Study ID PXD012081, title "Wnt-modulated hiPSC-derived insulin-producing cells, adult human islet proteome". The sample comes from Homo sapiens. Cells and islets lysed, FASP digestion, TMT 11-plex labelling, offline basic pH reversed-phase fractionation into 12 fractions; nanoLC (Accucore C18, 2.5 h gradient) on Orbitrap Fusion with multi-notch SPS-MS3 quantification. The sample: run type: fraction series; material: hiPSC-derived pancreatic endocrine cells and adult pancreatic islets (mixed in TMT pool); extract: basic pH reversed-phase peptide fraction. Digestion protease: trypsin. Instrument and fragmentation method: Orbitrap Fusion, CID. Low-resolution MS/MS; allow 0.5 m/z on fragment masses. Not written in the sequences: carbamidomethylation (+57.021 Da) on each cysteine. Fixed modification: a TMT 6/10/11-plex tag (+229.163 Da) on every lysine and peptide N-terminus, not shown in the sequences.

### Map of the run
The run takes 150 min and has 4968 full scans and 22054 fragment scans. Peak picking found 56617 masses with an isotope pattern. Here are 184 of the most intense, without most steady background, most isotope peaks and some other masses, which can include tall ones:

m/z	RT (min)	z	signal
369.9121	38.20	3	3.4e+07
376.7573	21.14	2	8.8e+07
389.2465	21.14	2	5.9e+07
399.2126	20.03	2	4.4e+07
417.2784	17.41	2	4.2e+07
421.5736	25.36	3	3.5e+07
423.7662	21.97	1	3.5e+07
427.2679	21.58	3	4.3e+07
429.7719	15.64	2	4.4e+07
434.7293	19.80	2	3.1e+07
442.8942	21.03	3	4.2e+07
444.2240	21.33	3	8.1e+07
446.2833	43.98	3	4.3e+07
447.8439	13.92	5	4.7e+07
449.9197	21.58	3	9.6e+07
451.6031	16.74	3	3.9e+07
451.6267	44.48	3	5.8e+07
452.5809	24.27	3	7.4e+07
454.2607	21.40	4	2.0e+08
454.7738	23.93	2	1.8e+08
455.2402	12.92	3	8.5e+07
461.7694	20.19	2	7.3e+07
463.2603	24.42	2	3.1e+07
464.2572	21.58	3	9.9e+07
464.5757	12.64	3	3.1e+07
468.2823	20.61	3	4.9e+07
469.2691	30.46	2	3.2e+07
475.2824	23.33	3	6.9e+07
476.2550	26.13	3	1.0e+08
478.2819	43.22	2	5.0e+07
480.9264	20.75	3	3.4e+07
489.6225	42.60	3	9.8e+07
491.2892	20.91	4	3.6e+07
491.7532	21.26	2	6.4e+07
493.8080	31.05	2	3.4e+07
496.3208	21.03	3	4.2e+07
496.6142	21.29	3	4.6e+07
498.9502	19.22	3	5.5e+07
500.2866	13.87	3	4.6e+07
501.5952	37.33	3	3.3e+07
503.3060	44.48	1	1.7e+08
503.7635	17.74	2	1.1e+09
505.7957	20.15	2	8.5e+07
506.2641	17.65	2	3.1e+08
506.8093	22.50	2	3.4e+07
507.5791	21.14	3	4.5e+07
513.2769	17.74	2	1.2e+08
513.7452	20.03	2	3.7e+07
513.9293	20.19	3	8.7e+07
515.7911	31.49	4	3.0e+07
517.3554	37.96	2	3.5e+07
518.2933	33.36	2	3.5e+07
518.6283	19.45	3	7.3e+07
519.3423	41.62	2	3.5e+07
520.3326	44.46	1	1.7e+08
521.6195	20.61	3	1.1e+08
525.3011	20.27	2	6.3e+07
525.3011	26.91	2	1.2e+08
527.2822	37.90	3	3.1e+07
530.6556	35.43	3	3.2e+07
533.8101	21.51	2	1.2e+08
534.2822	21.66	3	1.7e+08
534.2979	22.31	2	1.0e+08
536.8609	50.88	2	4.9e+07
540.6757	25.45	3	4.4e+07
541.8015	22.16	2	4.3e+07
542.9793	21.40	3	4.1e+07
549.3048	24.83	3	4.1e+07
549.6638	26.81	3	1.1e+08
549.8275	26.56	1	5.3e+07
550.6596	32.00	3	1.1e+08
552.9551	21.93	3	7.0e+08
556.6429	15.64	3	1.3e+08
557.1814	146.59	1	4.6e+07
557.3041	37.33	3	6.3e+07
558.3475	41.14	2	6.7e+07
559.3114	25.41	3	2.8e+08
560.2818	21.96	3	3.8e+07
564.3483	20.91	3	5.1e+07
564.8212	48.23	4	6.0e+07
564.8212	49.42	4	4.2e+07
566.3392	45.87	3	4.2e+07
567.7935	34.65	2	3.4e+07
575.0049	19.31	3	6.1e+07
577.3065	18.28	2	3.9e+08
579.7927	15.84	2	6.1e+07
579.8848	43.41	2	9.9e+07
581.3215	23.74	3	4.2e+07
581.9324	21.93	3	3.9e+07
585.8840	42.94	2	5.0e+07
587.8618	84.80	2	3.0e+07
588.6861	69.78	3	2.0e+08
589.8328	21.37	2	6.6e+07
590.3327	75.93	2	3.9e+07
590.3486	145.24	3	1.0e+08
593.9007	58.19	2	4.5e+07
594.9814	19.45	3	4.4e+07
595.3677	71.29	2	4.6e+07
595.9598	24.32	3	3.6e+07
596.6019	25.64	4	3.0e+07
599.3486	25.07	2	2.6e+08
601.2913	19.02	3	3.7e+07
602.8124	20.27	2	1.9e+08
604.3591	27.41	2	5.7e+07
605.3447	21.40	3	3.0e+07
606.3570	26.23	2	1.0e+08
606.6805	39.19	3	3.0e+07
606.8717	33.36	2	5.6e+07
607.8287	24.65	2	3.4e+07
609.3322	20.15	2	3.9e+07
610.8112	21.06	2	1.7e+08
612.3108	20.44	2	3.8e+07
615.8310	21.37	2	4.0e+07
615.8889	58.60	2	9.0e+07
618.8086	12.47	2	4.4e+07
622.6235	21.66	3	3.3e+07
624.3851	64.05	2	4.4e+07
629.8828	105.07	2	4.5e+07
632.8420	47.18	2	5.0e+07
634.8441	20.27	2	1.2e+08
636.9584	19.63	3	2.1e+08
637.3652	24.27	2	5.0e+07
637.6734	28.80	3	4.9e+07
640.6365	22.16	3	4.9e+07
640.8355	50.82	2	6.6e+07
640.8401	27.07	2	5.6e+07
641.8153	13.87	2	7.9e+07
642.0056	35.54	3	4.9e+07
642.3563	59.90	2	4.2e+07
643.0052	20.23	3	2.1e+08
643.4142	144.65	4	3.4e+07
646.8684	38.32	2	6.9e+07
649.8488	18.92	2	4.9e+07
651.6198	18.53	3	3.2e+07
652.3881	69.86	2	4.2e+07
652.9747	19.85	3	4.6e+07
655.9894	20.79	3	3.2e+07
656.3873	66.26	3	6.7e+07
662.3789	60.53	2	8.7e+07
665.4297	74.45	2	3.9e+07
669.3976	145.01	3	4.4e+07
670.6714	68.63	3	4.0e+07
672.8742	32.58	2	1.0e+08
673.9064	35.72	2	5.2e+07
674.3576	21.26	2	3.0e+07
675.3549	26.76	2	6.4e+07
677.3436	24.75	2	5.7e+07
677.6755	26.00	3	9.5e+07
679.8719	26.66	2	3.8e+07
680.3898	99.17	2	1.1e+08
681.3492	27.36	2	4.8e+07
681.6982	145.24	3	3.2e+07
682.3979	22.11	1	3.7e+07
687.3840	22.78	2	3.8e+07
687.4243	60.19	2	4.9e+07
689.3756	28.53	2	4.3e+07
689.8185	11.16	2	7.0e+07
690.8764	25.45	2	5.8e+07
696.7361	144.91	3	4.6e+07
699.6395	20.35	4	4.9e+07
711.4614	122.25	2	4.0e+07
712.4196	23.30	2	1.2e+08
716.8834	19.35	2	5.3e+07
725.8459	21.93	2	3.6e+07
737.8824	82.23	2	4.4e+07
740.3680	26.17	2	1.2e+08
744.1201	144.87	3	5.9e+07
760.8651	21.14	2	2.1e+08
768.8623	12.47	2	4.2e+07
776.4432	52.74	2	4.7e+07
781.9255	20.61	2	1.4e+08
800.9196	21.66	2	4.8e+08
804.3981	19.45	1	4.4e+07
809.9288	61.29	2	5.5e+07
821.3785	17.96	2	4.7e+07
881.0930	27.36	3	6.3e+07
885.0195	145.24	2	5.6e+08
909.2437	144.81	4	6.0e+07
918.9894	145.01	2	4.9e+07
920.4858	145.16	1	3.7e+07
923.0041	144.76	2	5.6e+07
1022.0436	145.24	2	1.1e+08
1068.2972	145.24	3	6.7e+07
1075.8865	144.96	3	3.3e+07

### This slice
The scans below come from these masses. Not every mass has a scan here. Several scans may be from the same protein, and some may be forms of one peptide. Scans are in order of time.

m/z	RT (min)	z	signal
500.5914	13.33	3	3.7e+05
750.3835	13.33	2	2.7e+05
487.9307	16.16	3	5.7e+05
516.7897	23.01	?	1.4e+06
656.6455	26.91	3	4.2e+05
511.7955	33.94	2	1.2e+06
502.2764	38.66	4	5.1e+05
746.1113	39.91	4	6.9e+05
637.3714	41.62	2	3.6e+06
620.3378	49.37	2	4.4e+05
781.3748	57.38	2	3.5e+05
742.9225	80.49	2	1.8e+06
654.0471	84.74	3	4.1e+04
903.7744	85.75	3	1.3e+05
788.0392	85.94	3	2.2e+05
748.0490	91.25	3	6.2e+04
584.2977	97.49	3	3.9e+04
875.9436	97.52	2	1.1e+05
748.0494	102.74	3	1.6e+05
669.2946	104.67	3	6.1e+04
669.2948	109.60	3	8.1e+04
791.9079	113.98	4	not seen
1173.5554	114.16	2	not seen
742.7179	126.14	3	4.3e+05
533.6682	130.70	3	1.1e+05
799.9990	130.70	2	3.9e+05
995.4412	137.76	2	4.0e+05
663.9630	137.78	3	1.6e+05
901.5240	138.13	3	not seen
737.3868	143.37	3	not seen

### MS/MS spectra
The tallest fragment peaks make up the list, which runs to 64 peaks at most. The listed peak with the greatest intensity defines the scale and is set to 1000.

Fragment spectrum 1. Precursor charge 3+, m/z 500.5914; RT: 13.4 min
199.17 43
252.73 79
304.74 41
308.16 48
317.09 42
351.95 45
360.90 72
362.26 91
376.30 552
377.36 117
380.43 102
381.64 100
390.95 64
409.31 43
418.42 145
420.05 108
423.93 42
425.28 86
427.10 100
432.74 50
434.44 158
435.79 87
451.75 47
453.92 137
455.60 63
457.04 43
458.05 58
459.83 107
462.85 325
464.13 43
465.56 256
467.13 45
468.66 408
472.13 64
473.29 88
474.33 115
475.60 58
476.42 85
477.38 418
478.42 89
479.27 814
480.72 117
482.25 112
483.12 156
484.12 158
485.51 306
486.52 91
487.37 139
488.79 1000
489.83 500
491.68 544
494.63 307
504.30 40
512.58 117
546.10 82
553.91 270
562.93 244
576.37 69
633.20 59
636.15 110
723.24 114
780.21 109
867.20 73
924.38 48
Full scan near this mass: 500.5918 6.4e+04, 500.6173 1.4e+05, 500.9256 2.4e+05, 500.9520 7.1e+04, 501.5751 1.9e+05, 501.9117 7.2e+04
Annotated peaks:
m/z 376.30: y1
m/z 504.30: y2
m/z 252.73: y2²⁺
m/z 633.20: y3
m/z 360.90: y4²⁺
m/z 432.74: y6²⁺
m/z 482.25: y7²⁺
m/z 636.15: b3
m/z 723.24: b4
m/z 780.21: b5
m/z 390.95: b5²⁺
m/z 867.20: b6
m/z 434.44: b6²⁺
m/z 562.93: b8²⁺
m/z 487.37: y2-NH3
m/z 425.28: b6-H2O²⁺
m/z 553.91: b8-H2O²⁺
m/z 362.26: b4²⁺ or a1
m/z 494.63: p-H2O³⁺
m/z 377.36: y1+i
Sequence: CM[Oxidation]VSGSEQK (0.99)
From: Cap-specific mRNA (nucleoside-2'-O-)-methyltransferase 1 (CMTR1, Q8N1G2)

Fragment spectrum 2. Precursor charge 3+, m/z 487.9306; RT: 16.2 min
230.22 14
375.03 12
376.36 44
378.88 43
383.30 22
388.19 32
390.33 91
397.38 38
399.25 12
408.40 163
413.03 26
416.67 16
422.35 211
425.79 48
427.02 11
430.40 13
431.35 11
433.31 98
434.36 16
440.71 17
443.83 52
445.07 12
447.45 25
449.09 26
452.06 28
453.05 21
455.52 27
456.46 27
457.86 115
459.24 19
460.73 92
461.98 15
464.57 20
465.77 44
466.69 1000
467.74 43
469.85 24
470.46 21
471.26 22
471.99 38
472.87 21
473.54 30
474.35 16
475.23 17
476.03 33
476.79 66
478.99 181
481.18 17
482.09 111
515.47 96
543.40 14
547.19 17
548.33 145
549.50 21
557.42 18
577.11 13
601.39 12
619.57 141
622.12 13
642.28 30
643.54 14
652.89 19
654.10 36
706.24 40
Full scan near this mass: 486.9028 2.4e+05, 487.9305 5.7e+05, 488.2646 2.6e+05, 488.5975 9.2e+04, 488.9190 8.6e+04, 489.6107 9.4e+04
Annotated peaks:
m/z 376.36: y1
m/z 433.31: y2
m/z 548.33: y3
m/z 619.57: y4
m/z 378.88: y5²⁺
m/z 706.24: b4
m/z 422.35: b5²⁺
m/z 457.86: b6²⁺
m/z 515.47: b7²⁺
m/z 482.09: p-H2O³⁺
m/z 434.36: y2+i
m/z 549.50: y3+i
Sequence: LSM[Oxidation]EHADGK (0.99)
From: Insulin receptor substrate 2 (IRS2, Q9Y4H2)

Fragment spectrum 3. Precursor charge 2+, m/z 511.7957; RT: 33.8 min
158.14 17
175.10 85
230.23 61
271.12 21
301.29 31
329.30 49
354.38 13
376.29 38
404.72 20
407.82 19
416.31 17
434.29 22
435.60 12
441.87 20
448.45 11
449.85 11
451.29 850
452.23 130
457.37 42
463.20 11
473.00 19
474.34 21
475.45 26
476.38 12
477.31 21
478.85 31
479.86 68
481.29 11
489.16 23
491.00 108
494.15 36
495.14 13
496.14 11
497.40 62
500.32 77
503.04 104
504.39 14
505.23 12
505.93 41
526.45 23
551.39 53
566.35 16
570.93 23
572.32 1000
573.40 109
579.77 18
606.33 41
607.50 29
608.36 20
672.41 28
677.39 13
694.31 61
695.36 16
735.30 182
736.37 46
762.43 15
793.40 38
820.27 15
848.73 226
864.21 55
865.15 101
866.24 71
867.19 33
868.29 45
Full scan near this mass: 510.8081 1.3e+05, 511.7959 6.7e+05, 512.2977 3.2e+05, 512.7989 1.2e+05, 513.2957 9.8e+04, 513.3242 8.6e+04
Annotated peaks:
m/z 175.10: y1
m/z 451.29: y3
m/z 572.32: b4
m/z 735.30: b5
m/z 271.12: y2-NH3
m/z 434.29: y3-NH3
m/z 497.40: b3-H2O
m/z 503.04: p-H2O²⁺
m/z 452.23: y3+i
m/z 573.40: b4+i
m/z 736.37: b5+i
Sequence: DVAGYLR (0.25)
From: Cyclin-dependent kinase 4 inhibitor B (CDKN2B, P42772), if the peptide is right

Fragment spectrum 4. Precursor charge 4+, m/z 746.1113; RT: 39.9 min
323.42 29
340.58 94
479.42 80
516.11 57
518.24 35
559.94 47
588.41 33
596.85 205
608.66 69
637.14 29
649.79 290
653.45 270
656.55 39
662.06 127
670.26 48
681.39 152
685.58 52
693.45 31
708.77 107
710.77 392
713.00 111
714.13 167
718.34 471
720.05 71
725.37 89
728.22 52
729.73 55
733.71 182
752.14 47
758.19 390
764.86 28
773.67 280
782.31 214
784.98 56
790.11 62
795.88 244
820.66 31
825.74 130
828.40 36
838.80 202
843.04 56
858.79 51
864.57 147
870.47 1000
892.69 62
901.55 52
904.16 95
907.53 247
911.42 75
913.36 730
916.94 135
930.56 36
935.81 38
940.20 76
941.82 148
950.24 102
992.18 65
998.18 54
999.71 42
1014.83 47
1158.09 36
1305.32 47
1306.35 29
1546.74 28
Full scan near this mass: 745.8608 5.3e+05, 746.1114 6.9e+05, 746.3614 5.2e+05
Annotated peaks:
m/z 588.41: y8
m/z 693.45: y21²⁺
m/z 864.57: y27²⁺
m/z 950.24: y30²⁺
m/z 913.36: b23²⁺
m/z 941.82: b24²⁺
m/z 653.45: b5-H2O
m/z 904.16: b23-H2O²⁺
m/z 870.47: y13-NH3 or a7
Sequence: SSPAVRAAGGGGGGGGGGGGGGGGGGVGGGGAGGGAGGGR (0.50)
From: Short stature homeobox protein 2 (SHOX2, O60902), if the peptide is right

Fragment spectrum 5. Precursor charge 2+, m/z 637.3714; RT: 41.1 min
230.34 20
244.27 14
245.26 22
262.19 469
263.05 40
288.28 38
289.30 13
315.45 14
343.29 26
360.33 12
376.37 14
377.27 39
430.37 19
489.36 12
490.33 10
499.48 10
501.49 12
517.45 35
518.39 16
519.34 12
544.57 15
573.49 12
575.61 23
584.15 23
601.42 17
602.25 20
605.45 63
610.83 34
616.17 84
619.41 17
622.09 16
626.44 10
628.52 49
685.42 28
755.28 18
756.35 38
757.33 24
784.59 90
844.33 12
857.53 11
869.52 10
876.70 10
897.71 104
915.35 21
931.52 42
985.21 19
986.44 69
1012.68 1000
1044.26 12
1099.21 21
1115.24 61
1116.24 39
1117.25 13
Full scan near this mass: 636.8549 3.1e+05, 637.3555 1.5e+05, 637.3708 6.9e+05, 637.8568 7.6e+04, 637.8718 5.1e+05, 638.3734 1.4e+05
Annotated peaks:
m/z 262.19: y2
m/z 377.27: y3
m/z 931.52: y9
m/z 343.29: b1
m/z 517.45: b3
m/z 685.42: b5
m/z 784.59: b6
m/z 897.71: b7
m/z 1012.68: b8
m/z 245.26: y2-NH3
m/z 628.52: p-H2O²⁺
m/z 518.39: b3+i
Sequence: LSSPAVIN[Deamidated]SR (0.99)
From: Trypsin-2 (PRSS2, P07478)

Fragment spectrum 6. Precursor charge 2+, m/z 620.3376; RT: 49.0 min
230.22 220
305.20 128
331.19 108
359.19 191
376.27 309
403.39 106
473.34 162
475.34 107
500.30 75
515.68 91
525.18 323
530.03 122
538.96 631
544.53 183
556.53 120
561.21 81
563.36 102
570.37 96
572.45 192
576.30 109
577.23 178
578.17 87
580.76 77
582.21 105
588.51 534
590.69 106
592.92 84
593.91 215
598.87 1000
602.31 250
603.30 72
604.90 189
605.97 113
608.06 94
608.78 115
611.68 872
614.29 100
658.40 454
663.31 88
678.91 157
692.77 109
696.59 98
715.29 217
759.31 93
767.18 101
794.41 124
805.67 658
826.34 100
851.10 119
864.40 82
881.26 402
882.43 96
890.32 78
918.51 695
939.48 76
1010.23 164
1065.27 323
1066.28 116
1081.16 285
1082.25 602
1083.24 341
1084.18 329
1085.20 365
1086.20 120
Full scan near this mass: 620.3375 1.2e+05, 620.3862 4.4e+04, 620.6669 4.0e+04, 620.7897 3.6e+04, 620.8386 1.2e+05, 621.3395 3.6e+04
Annotated peaks:
m/z 582.21: y4
m/z 696.59: y5
m/z 881.26: y7
m/z 359.19: b1
m/z 544.53: b3
m/z 658.40: b4
m/z 805.67: b5
m/z 918.51: b6
m/z 305.20: y2-NH3
m/z 331.19: a1
m/z 890.32: a6
m/z 611.68: p-H2O²⁺
m/z 882.43: y7+i
Sequence: EGQNFIFR (0.99)
From: E3 ubiquitin-protein ligase HECTD1 (HECTD1, Q9ULT8)

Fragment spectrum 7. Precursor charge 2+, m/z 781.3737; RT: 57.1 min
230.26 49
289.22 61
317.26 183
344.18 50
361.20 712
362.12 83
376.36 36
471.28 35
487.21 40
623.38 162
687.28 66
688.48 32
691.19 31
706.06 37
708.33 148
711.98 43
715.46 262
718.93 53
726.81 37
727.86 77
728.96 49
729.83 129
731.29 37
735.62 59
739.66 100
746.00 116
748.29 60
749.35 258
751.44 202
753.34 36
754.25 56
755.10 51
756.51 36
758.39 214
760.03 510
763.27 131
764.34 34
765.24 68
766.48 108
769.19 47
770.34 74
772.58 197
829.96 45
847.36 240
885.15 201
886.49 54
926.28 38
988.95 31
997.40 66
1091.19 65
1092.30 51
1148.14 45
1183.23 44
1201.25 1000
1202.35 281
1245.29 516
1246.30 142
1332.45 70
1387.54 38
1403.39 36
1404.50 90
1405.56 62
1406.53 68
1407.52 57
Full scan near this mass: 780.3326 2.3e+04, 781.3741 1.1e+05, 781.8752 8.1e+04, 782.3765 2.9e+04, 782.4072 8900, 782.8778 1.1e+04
Annotated peaks:
m/z 361.20: y2
m/z 847.36: y6
m/z 1245.29: y10
m/z 623.38: y10²⁺
m/z 317.26: b1
m/z 471.28: b3
m/z 715.46: b5
m/z 1201.25: b9
m/z 1387.54: b10
m/z 344.18: y2-NH3
m/z 289.22: a1
m/z 772.58: p-H2O²⁺
m/z 362.12: y2+i
m/z 1202.35: b9+i
m/z 1246.30: y10+i
Sequence: SPGPFPNCDWR (0.99)
From: Mediator of RNA polymerase II transcription subunit 23 (MED23, Q9ULK4)

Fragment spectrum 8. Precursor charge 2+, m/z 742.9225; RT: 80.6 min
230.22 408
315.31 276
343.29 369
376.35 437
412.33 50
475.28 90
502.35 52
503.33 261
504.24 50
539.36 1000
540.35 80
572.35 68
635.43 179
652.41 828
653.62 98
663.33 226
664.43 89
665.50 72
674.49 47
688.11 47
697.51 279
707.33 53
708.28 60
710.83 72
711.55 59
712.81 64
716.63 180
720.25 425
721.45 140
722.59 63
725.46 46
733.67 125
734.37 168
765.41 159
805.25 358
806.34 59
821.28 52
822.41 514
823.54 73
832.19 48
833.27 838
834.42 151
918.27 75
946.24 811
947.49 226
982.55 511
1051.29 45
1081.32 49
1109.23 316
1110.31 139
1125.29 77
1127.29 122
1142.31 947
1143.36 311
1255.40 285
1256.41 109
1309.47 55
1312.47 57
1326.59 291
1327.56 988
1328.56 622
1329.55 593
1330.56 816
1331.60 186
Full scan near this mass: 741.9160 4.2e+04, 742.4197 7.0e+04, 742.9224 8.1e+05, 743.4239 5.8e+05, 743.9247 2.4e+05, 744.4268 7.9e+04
Annotated peaks:
m/z 376.35: y1
m/z 539.36: y2
m/z 652.41: y3
m/z 765.41: y4
m/z 822.41: y5
m/z 982.55: y6
m/z 1142.31: y7
m/z 343.29: b1
m/z 503.33: b2
m/z 663.33: b3
m/z 720.25: b4
m/z 833.27: b5
m/z 315.31: a1
m/z 475.28: a2
m/z 635.43: a3 or y3-NH3
m/z 733.67: p-H2O²⁺
m/z 504.24: b2+i
m/z 540.35: y2+i
m/z 664.43: b3+i
m/z 721.45: b4+i
m/z 823.54: y5+i
m/z 834.42: b5+i
m/z 1143.36: y7+i
Sequence: ICCGIIYK (0.99)
From: SIN3-HDAC complex-associated factor (SINHCAF, Q9NP50)

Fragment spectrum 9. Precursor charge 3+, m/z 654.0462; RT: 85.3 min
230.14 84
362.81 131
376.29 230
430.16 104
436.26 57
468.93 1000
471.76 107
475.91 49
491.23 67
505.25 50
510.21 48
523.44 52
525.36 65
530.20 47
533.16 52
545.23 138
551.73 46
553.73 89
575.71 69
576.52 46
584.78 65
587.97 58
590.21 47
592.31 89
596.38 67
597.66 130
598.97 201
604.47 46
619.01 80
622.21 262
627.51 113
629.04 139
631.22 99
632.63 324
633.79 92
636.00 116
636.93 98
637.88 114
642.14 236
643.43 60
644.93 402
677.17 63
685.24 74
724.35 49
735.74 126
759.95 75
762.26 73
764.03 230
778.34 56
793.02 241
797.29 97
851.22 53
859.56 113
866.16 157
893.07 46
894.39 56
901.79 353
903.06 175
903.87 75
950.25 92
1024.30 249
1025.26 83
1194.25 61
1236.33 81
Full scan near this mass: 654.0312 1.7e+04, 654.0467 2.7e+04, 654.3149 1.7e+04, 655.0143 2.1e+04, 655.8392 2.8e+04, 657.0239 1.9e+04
Annotated peaks:
m/z 376.29: y1
m/z 491.23: y2
m/z 677.17: y3
m/z 764.03: y4
m/z 1024.30: y6
m/z 1236.33: y8
m/z 619.01: y8²⁺
m/z 797.29: y9²⁺
m/z 724.35: b2
m/z 362.81: b2²⁺
m/z 468.93: b4²⁺
m/z 525.36: b5²⁺
m/z 598.97: b6²⁺
m/z 642.14: b7²⁺
m/z 735.74: b8²⁺
m/z 793.02: b9²⁺
m/z 1025.26: y6+i
Sequence: HKPDLFSWDK (0.99)
From: Utrophin (UTRN, P46939)

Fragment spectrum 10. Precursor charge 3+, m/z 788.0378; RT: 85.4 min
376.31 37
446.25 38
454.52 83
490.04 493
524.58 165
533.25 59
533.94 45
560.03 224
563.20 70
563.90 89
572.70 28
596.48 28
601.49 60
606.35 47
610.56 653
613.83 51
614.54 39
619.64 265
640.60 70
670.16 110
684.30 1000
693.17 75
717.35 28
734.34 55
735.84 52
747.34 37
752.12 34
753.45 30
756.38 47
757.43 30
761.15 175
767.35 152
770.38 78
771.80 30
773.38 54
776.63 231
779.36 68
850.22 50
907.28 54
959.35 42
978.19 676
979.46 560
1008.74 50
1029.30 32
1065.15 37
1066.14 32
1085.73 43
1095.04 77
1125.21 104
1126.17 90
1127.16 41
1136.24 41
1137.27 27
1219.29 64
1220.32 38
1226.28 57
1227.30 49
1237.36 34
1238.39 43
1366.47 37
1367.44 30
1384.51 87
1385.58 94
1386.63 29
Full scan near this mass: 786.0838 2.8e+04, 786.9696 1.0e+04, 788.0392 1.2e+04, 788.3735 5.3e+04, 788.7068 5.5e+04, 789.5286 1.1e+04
Annotated peaks:
m/z 446.25: y4
m/z 734.34: y6
m/z 978.19: y8
m/z 1125.21: y9
m/z 1226.28: y10
m/z 613.83: y10²⁺
m/z 779.36: b5
m/z 850.22: b6
m/z 907.28: b7
m/z 1136.24: b10
m/z 1237.36: b11
m/z 619.64: b11²⁺
m/z 761.15: b5-H2O
m/z 610.56: b11-H2O²⁺
m/z 490.04: y8²⁺ or b8²⁺
m/z 560.03: b10-H2O²⁺ or b10-NH3²⁺
m/z 1384.51: b12 or y12
m/z 1126.17: y9+i
m/z 1137.27: b10+i
m/z 1227.30: y10+i
Sequence: FETGDAGASATFPM[Oxidation]QCSALR (0.85); or FETGDAGASATFP[Oxidation]MQCSALR (0.15)
Too few site-determining ions to place the modification firmly.
From: Eukaryotic translation initiation factor 5A-1 (EIF5A, P63241) (or a close relative)

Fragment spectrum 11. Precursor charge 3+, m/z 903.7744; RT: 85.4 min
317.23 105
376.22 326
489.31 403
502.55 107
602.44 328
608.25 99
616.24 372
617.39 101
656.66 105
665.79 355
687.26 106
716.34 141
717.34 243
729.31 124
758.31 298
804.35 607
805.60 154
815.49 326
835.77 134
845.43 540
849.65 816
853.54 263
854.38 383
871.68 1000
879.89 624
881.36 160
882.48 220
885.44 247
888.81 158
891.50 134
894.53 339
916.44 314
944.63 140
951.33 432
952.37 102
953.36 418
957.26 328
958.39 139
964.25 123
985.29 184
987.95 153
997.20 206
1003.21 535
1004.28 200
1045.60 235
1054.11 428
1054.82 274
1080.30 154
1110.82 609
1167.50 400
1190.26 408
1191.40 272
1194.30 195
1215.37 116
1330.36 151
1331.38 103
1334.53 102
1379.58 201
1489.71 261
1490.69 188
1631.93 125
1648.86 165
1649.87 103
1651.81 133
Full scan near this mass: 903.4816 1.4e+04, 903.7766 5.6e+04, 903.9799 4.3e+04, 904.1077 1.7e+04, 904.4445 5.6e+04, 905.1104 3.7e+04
Annotated peaks:
m/z 376.22: y1
m/z 489.31: y2
m/z 602.44: y3
m/z 717.34: y4
m/z 804.35: y5
m/z 951.33: y6
m/z 1379.58: y10
m/z 805.60: y12²⁺
m/z 854.38: y13²⁺
m/z 716.34: b4
m/z 845.43: b5
m/z 916.44: b6
m/z 1003.21: b7
m/z 502.55: b7²⁺
m/z 1215.37: b9
m/z 608.25: b9²⁺
m/z 1330.36: b10
m/z 665.79: b10²⁺
m/z 758.31: b12²⁺
m/z 815.49: b13²⁺
m/z 879.89: b14²⁺
m/z 953.36: b15²⁺
m/z 1054.11: b17²⁺
m/z 1110.82: b18²⁺
m/z 1167.50: b19²⁺
m/z 985.29: b7-H2O
m/z 656.66: b10-H2O²⁺
m/z 944.63: b15-H2O²⁺
m/z 987.95: b16-H2O²⁺
m/z 1045.60: b17-H2O²⁺
m/z 997.20: b16²⁺ or y16²⁺
m/z 952.37: y6+i
m/z 1004.28: b7+i
m/z 1331.38: b10+i
Sequence: YGEHEASPDN[Deamidated]GQNEFSDIIK (0.98)
From: Utrophin (UTRN, P46939)

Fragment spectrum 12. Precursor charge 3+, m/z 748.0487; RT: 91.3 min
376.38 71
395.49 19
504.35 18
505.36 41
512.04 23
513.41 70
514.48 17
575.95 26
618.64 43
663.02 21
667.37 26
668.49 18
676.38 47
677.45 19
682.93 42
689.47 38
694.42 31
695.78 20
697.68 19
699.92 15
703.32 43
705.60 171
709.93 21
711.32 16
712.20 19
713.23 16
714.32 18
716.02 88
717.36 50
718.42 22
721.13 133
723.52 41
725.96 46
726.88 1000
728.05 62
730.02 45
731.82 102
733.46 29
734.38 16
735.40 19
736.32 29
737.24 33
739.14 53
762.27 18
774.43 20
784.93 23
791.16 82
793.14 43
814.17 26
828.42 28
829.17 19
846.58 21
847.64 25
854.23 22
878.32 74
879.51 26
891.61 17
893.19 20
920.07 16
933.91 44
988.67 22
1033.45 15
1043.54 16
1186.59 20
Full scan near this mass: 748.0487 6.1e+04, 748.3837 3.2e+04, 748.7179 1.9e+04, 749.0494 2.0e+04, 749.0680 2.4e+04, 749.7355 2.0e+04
Annotated peaks:
m/z 376.38: y1
m/z 513.41: y2
m/z 676.38: y3
m/z 682.93: y9²⁺
m/z 791.16: b5
m/z 878.32: b6
m/z 933.91: b14²⁺
m/z 514.48: y2+i
m/z 677.45: y3+i
m/z 879.51: b6+i
Sequence: VMLM[Oxidation]ASPSM[Oxidation]EDLYHK (0.45); or VM[Oxidation]LMASPSM[Oxidation]EDLYHK (0.45)
Too few site-determining ions to place the modification firmly.
From: Cell division cycle and apoptosis regulator protein 1 (CCAR1, Q8IX12)

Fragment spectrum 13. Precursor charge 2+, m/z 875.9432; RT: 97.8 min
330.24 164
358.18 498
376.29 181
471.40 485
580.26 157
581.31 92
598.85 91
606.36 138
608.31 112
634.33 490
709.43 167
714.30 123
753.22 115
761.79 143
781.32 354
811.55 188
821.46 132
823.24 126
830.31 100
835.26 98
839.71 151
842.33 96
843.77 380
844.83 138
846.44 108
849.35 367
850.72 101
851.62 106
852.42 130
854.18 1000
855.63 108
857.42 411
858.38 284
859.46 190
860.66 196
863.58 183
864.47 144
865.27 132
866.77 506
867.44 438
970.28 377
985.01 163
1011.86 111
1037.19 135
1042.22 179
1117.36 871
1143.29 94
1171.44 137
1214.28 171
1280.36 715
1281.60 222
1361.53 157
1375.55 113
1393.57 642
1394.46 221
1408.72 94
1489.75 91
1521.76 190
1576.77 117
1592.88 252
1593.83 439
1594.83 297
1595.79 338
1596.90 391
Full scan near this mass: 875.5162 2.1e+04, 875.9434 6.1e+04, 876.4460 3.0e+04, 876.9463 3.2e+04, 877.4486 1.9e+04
Annotated peaks:
m/z 608.31: y6
m/z 709.43: y7
m/z 970.28: y9
m/z 1117.36: y10
m/z 1280.36: y11
m/z 1393.57: y12
m/z 358.18: b1
m/z 471.40: b2
m/z 634.33: b3
m/z 781.32: b4
m/z 1143.29: b7
m/z 1361.53: b9
m/z 1489.75: b11
m/z 1576.77: b12
m/z 1375.55: y12-H2O
m/z 330.24: a1
m/z 606.36: a3
m/z 753.22: a4
m/z 866.77: p-H2O²⁺
m/z 1394.46: y12+i
Sequence: QLYFTCTAFGASR (0.99)
From: E3 ubiquitin-protein ligase HECTD1 (HECTD1, Q9ULT8)

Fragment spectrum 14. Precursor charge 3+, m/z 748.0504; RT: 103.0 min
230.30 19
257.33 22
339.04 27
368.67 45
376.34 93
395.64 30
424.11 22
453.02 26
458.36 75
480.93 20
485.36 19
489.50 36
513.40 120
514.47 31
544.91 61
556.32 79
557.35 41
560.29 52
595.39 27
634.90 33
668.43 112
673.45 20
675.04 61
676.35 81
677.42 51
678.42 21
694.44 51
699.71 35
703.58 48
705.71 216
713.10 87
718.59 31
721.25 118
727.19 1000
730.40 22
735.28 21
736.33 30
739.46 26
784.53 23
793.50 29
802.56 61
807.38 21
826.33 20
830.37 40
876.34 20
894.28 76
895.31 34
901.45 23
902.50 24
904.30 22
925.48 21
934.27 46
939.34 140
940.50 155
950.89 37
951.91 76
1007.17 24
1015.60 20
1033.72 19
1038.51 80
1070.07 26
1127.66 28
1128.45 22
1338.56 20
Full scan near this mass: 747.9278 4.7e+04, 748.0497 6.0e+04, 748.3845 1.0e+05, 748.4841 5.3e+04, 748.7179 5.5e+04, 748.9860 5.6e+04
Annotated peaks:
m/z 376.34: y1
m/z 513.40: y2
m/z 257.33: y2²⁺
m/z 676.35: y3
m/z 675.04: y9²⁺
m/z 736.33: b4
m/z 807.38: b5
m/z 1338.56: b10
m/z 727.19: b11²⁺
m/z 458.36: b2-H2O
m/z 514.47: y2+i
Sequence: VM[Oxidation]LM[Oxidation]ASPSMEDLYHK (0.99)
From: Cell division cycle and apoptosis regulator protein 1 (CCAR1, Q8IX12)

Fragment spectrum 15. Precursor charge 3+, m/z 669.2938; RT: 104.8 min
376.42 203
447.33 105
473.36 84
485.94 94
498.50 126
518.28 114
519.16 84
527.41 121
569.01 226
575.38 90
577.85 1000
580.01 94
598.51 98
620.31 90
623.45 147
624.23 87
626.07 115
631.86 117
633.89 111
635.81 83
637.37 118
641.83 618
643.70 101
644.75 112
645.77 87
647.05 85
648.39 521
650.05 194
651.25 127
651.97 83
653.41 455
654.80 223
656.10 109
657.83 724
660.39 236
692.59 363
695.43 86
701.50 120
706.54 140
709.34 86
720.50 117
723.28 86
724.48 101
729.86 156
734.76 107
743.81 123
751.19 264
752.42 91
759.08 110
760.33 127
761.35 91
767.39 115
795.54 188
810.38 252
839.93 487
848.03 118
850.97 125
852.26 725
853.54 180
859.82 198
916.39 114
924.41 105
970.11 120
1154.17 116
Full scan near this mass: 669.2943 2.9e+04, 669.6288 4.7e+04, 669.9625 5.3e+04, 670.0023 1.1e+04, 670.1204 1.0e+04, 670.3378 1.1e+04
Annotated peaks:
m/z 695.43: y5
m/z 810.38: y6
m/z 485.94: y7²⁺
m/z 577.85: y9²⁺
m/z 657.83: y10²⁺
m/z 692.59: b4
m/z 852.26: b5
m/z 729.86: b10²⁺
m/z 795.54: b11²⁺
m/z 916.39: b13²⁺
Sequence: FSLDCPSCDM[Oxidation]MELR (0.80); or FSLDCPSCDMM[Oxidation]ELR (0.10)
Too few site-determining ions to place the modification firmly.
From: Cell division cycle and apoptosis regulator protein 1 (CCAR1, Q8IX12)

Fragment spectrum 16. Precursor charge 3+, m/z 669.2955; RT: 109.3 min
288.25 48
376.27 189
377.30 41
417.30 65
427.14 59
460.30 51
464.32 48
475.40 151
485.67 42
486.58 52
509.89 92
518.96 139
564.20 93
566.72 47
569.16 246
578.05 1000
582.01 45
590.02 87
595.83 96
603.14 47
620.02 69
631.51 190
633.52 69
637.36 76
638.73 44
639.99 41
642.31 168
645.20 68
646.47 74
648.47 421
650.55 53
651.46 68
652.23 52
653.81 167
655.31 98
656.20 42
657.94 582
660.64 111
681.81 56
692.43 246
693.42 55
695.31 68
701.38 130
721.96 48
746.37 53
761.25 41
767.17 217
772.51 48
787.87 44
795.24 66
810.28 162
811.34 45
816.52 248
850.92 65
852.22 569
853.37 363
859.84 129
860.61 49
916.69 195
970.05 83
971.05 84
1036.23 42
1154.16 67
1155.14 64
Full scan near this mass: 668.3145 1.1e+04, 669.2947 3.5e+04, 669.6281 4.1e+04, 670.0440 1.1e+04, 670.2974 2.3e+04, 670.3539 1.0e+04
Annotated peaks:
m/z 288.25: y2
m/z 417.30: y3
m/z 564.20: y4
m/z 695.31: y5
m/z 810.28: y6
m/z 485.67: y7²⁺
m/z 578.05: y9²⁺
m/z 657.94: y10²⁺
m/z 464.32: b2
m/z 692.43: b4
m/z 852.22: b5
m/z 475.40: b6²⁺
m/z 518.96: b7²⁺
m/z 721.96: b10²⁺
m/z 795.24: b11²⁺
m/z 859.84: b12²⁺
m/z 916.69: b13²⁺
m/z 509.89: b7-H2O²⁺
m/z 569.16: y9-NH3²⁺ or y9-H2O²⁺
m/z 693.42: b4+i
m/z 811.34: y6+i
m/z 853.37: b5+i
Sequence: FSLDCPSCDMM[Oxidation]ELR (0.90); or FSLDCPSCDM[Oxidation]MELR (0.05)
Too few site-determining ions to place the modification firmly.
From: Cell division cycle and apoptosis regulator protein 1 (CCAR1, Q8IX12)

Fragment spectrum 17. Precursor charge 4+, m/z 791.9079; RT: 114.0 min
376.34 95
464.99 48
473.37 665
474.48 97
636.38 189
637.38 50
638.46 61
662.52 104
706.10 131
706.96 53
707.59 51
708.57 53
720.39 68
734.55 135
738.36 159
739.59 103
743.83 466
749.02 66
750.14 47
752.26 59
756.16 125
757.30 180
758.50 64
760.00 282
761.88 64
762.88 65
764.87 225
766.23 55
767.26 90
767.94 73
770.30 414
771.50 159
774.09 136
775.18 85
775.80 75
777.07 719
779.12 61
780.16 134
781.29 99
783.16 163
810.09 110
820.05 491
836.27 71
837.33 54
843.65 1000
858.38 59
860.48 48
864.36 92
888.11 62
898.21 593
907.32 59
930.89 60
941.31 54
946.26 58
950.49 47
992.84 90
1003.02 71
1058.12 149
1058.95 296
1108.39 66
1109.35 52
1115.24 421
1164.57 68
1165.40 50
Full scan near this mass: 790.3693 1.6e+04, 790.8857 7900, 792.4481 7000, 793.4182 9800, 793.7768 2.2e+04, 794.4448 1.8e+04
Annotated peaks: no ion series assigned
Sequence: unidentified

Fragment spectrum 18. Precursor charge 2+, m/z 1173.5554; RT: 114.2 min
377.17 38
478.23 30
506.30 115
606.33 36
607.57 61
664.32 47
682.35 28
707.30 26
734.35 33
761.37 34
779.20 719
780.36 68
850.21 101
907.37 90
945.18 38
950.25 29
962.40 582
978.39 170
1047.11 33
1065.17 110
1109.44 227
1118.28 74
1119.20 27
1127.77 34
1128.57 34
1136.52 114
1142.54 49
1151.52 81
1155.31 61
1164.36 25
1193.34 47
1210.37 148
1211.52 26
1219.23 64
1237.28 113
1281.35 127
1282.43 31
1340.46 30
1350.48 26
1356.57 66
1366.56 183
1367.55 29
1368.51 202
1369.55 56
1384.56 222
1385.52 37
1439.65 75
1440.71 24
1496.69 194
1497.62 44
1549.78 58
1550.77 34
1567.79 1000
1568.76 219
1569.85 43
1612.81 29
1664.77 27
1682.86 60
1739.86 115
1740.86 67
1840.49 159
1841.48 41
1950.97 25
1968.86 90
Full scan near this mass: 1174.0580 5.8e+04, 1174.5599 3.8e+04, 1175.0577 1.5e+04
Relative to scan 10, the neutral mass is about 16.00 Da lighter. Recurring here: scan 10's b5, b6, b7, b10, b11 and y6. Moved by the same mass: that scan's y8 to 962.40, y9 to 1109.44, y10 to 1210.37.
Annotated peaks:
m/z 606.33: y5
m/z 734.35: y6
m/z 962.40: y8
m/z 1109.44: y9
m/z 1210.37: y10
m/z 1281.35: y11
m/z 1368.51: y12
m/z 1439.65: y13
m/z 1496.69: y14
m/z 1567.79: y15
m/z 1682.86: y16
m/z 1739.86: y17
m/z 1840.49: y18
m/z 377.17: b1
m/z 506.30: b2
m/z 664.32: b4
m/z 779.20: b5
m/z 850.21: b6
m/z 907.37: b7
m/z 978.39: b8
m/z 1065.17: b9
m/z 1136.52: b10
m/z 1237.28: b11
m/z 1384.56: b12
m/z 1612.81: b14
m/z 1193.34: y10-NH3
m/z 1350.48: y12-H2O
m/z 1549.78: y15-H2O
m/z 1664.77: y16-H2O
m/z 761.37: b5-H2O
m/z 1366.56: b12-H2O
m/z 478.23: a2
m/z 1356.57: a12
m/z 780.36: b5+i
m/z 1211.52: y10+i
m/z 1282.43: y11+i
m/z 1367.55: b12-H2O+i
m/z 1369.55: y12+i
m/z 1385.52: b12+i
m/z 1440.71: y13+i
m/z 1497.62: y14+i
m/z 1568.76: y15+i
m/z 1841.48: y18+i
Sequence: FETGDAGASATFPMQCSALR (0.99)
From: Eukaryotic translation initiation factor 5A-1 (EIF5A, P63241) (or a close relative)

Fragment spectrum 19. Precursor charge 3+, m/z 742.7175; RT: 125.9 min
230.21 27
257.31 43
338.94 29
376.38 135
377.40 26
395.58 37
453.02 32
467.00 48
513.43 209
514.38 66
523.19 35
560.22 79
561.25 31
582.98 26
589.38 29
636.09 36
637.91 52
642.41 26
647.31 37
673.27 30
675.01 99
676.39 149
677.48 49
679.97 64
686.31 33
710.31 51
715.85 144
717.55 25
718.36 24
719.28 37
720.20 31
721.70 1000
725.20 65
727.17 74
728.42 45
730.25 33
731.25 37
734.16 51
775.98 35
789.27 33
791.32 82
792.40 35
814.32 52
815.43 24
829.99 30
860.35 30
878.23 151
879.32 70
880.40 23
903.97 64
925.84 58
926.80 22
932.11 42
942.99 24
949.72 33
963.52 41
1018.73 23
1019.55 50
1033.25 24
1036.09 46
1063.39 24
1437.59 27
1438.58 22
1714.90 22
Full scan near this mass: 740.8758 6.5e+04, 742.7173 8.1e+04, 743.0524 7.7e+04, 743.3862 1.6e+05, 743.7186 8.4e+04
Against scan 14, the neutral mass is about 16.00 Da lighter. Shared peaks include scan 14's y1, y2, y2²⁺, y3 and y9²⁺. Shifted by that mass: that scan's b5 to 791.32.
Annotated peaks:
m/z 376.38: y1
m/z 513.43: y2
m/z 257.31: y2²⁺
m/z 676.39: y3
m/z 338.94: y3²⁺
m/z 582.98: y7²⁺
m/z 675.01: y9²⁺
m/z 949.72: y14²⁺
m/z 589.38: b3
m/z 791.32: b5
m/z 878.23: b6
m/z 1437.59: b11
m/z 775.98: b12²⁺
m/z 925.84: b14²⁺
m/z 377.40: y1+i
m/z 514.38: y2+i
m/z 677.48: y3+i
m/z 792.40: b5+i
m/z 879.32: b6+i
m/z 1438.58: b11+i
Sequence: VM[Oxidation]LMASPSMEDLYHK (0.90); or VMLM[Oxidation]ASPSMEDLYHK (0.10)
Too few site-determining ions to place the modification firmly.
From: Cell division cycle and apoptosis regulator protein 1 (CCAR1, Q8IX12)

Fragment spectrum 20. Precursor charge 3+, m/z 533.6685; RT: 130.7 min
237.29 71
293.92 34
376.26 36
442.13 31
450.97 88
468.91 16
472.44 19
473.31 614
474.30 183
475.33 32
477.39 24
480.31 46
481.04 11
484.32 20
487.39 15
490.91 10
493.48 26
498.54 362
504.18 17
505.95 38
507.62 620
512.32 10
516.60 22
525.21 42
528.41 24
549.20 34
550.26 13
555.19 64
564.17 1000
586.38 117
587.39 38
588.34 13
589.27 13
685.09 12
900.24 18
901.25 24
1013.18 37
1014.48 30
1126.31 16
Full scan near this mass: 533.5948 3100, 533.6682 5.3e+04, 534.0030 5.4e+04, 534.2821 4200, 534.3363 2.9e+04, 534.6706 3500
Annotated peaks:
m/z 376.26: y1
m/z 473.31: y2
m/z 586.38: y3
m/z 293.92: y3²⁺
m/z 450.97: b6²⁺
m/z 507.62: b7²⁺
m/z 498.54: b7-H2O²⁺
m/z 564.17: y8²⁺ or b8²⁺
m/z 474.30: y2+i
m/z 587.39: y3+i
Sequence: QDVINTLLPK (0.99)
From: TATA-binding protein-associated factor 172 (BTAF1, O14981)

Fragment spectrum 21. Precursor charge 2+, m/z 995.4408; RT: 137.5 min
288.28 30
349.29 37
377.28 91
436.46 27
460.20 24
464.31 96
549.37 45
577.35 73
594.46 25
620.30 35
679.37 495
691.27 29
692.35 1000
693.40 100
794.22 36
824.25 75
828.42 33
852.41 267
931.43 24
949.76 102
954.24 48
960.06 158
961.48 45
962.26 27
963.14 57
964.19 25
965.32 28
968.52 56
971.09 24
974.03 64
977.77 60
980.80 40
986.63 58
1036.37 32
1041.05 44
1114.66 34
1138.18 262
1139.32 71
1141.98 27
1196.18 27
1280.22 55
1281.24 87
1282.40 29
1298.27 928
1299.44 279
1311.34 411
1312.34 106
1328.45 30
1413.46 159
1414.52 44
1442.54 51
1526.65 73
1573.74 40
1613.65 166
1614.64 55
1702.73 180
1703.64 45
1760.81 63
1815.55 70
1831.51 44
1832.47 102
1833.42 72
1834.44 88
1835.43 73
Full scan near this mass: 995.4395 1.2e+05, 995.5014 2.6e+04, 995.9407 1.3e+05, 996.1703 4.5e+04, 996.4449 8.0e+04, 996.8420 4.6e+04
Against scan 16, the neutral mass is about 16.00 Da lighter. The peaks in common include scan 16's b2, b4, b5 and y2. Shifted by that mass: scan 16's y5 to 679.37, y6 to 794.22.
Annotated peaks:
m/z 288.28: y2
m/z 679.37: y5
m/z 794.22: y6
m/z 954.24: y7
m/z 1298.27: y10
m/z 1413.46: y11
m/z 1526.65: y12
m/z 1613.65: y13
m/z 377.28: b1
m/z 464.31: b2
m/z 577.35: b3
m/z 692.35: b4
m/z 852.41: b5
m/z 1036.37: b7
m/z 1442.54: b10
m/z 1573.74: b11
m/z 1702.73: b12
m/z 931.43: b6-H2O
m/z 349.29: a1
m/z 549.37: a3
m/z 986.63: p-H2O²⁺
m/z 693.40: b4+i
m/z 1299.44: y10+i
m/z 1414.52: y11+i
m/z 1614.64: y13+i
m/z 1703.64: b12+i
Sequence: FSLDCPSCDMMELR (0.99)
From: Cell division cycle and apoptosis regulator protein 1 (CCAR1, Q8IX12)

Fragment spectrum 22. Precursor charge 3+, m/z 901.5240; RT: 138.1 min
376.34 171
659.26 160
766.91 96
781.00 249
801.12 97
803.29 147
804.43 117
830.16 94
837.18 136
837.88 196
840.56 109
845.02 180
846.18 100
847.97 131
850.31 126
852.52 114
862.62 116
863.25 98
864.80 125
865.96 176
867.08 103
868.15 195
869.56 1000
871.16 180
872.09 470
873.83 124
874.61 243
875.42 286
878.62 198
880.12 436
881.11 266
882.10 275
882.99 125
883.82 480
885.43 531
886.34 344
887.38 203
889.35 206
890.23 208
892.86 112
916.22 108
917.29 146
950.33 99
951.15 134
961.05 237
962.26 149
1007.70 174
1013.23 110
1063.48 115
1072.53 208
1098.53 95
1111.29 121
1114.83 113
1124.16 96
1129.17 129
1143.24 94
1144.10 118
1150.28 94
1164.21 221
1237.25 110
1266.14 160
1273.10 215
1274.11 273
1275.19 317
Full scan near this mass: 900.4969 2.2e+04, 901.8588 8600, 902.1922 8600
Annotated peaks:
m/z 376.34: y1
m/z 803.29: y5
m/z 1114.83: y15²⁺
m/z 1150.28: y16²⁺
m/z 781.00: b10²⁺
m/z 1007.70: b14²⁺
m/z 1164.21: b17²⁺
m/z 885.43: b12-H2O²⁺ or b12-NH3²⁺
m/z 1072.53: b8-NH3 or b15²⁺
Sequence: SSAELEDQNKLLLNELAK (0.98)
From: Microtubule cross-linking factor 2 (MTCL2, O94964)

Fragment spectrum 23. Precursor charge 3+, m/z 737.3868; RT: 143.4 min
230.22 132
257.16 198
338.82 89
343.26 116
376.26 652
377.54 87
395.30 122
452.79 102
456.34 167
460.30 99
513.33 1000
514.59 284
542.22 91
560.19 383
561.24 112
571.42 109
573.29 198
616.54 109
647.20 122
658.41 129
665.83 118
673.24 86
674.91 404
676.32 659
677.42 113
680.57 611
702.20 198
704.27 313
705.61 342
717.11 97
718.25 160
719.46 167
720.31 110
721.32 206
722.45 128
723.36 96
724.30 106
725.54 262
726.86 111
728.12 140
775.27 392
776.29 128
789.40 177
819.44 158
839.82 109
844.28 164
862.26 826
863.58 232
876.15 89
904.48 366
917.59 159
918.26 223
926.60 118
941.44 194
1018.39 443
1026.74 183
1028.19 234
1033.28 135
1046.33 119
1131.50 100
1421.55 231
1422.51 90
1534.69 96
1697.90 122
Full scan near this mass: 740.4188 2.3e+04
Against scan 19, this peptide measures about 15.99 Da lighter. Shared peaks include that scan's y1, y2, y2²⁺, y3, y3²⁺ and y9²⁺. Moved by the same mass, divided by the ion's charge: scan 19's b3 to 573.29, b5 to 775.27, b6 to 862.26, b11 to 1421.55, b14²⁺ to 918.26.
Annotated peaks:
m/z 376.26: y1
m/z 513.33: y2
m/z 257.16: y2²⁺
m/z 676.32: y3
m/z 338.82: y3²⁺
m/z 789.40: y4
m/z 395.30: y4²⁺
m/z 904.48: y5
m/z 452.79: y5²⁺
m/z 1033.28: y6
m/z 674.91: y9²⁺
m/z 718.25: y10²⁺
m/z 819.44: y12²⁺
m/z 876.15: y13²⁺
m/z 460.30: b2
m/z 573.29: b3
m/z 704.27: b4
m/z 775.27: b5
m/z 862.26: b6
m/z 1046.33: b8
m/z 1421.55: b11
m/z 1534.69: b12
m/z 1697.90: b13
m/z 918.26: b14²⁺
m/z 665.83: y9-H2O²⁺
m/z 844.28: b6-H2O
m/z 941.44: y14²⁺ or b7-H2O
m/z 677.42: y3+i
m/z 776.29: b5+i
m/z 1422.51: b11+i
Sequence: VMLMASPSMEDLYHK (0.99)
From: Cell division cycle and apoptosis regulator protein 1 (CCAR1, Q8IX12)

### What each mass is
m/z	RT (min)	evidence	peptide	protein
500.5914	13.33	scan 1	CM[Oxidation]VSGSEQK	CMTR1
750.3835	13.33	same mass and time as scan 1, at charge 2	CM[Oxidation]VSGSEQK	CMTR1
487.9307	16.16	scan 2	LSM[Oxidation]EHADGK	IRS2
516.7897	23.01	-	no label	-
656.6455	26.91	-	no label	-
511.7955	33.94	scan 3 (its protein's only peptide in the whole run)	DVAGYLR (only a guess)	CDKN2B, if the peptide is right (rests on one peptide)
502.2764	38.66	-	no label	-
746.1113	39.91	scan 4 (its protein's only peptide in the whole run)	SSPAVRAAGGGGGGGGGGGGGGGGGGVGGGGAGGGAGGGR (only a guess)	SHOX2, if the peptide is right (rests on one peptide)
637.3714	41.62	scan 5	LSSPAVIN[Deamidated]SR	PRSS2
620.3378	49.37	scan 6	EGQNFIFR	HECTD1
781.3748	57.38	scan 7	SPGPFPNCDWR	MED23
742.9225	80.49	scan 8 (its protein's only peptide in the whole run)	ICCGIIYK	SINHCAF (rests on one peptide)
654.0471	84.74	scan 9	HKPDLFSWDK	UTRN
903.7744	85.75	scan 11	YGEHEASPDN[Deamidated]GQNEFSDIIK	UTRN
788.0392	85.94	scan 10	FETGDAGASATFPM[Oxidation]QCSALR (site uncertain)	EIF5A (or a close relative)
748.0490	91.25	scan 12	VMLM[Oxidation]ASPSM[Oxidation]EDLYHK (site uncertain)	CCAR1
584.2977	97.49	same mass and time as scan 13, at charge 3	QLYFTCTAFGASR	HECTD1
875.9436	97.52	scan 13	QLYFTCTAFGASR	HECTD1
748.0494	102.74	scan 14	VM[Oxidation]LM[Oxidation]ASPSMEDLYHK	CCAR1
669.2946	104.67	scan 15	FSLDCPSCDM[Oxidation]MELR (site uncertain)	CCAR1
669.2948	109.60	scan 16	FSLDCPSCDMM[Oxidation]ELR (site uncertain)	CCAR1
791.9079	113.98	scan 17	no label	-
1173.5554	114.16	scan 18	FETGDAGASATFPMQCSALR	EIF5A (or a close relative)
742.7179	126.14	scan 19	VM[Oxidation]LMASPSMEDLYHK (site uncertain)	CCAR1
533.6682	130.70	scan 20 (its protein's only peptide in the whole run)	QDVINTLLPK	BTAF1 (rests on one peptide)
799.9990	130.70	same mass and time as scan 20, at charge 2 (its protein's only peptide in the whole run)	QDVINTLLPK	BTAF1 (rests on one peptide)
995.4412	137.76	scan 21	FSLDCPSCDMMELR	CCAR1
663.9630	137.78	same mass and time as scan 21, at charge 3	FSLDCPSCDMMELR	CCAR1
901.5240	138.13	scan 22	SSAELEDQNKLLLNELAK	MTCL2
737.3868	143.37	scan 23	VMLMASPSMEDLYHK	CCAR1

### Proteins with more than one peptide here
- Scans 6 and 13: 2 peptides of E3 ubiquitin-protein ligase HECTD1 (HECTD1, Q9ULT8). These scans cover residues 1059-1066 and 2081-2093 of its 2610 residues.
- Scans 9 and 11: 2 peptides of Utrophin (UTRN, P46939). These scans cover residues 4-23 and 192-201 of its 3433 residues.
- Scans 12, 14, 15, 16, 19, 21 and 23: 2 peptides of Cell division cycle and apoptosis regulator protein 1 (CCAR1, Q8IX12). These scans cover residues 369-382 and 449-463 of its 1150 residues.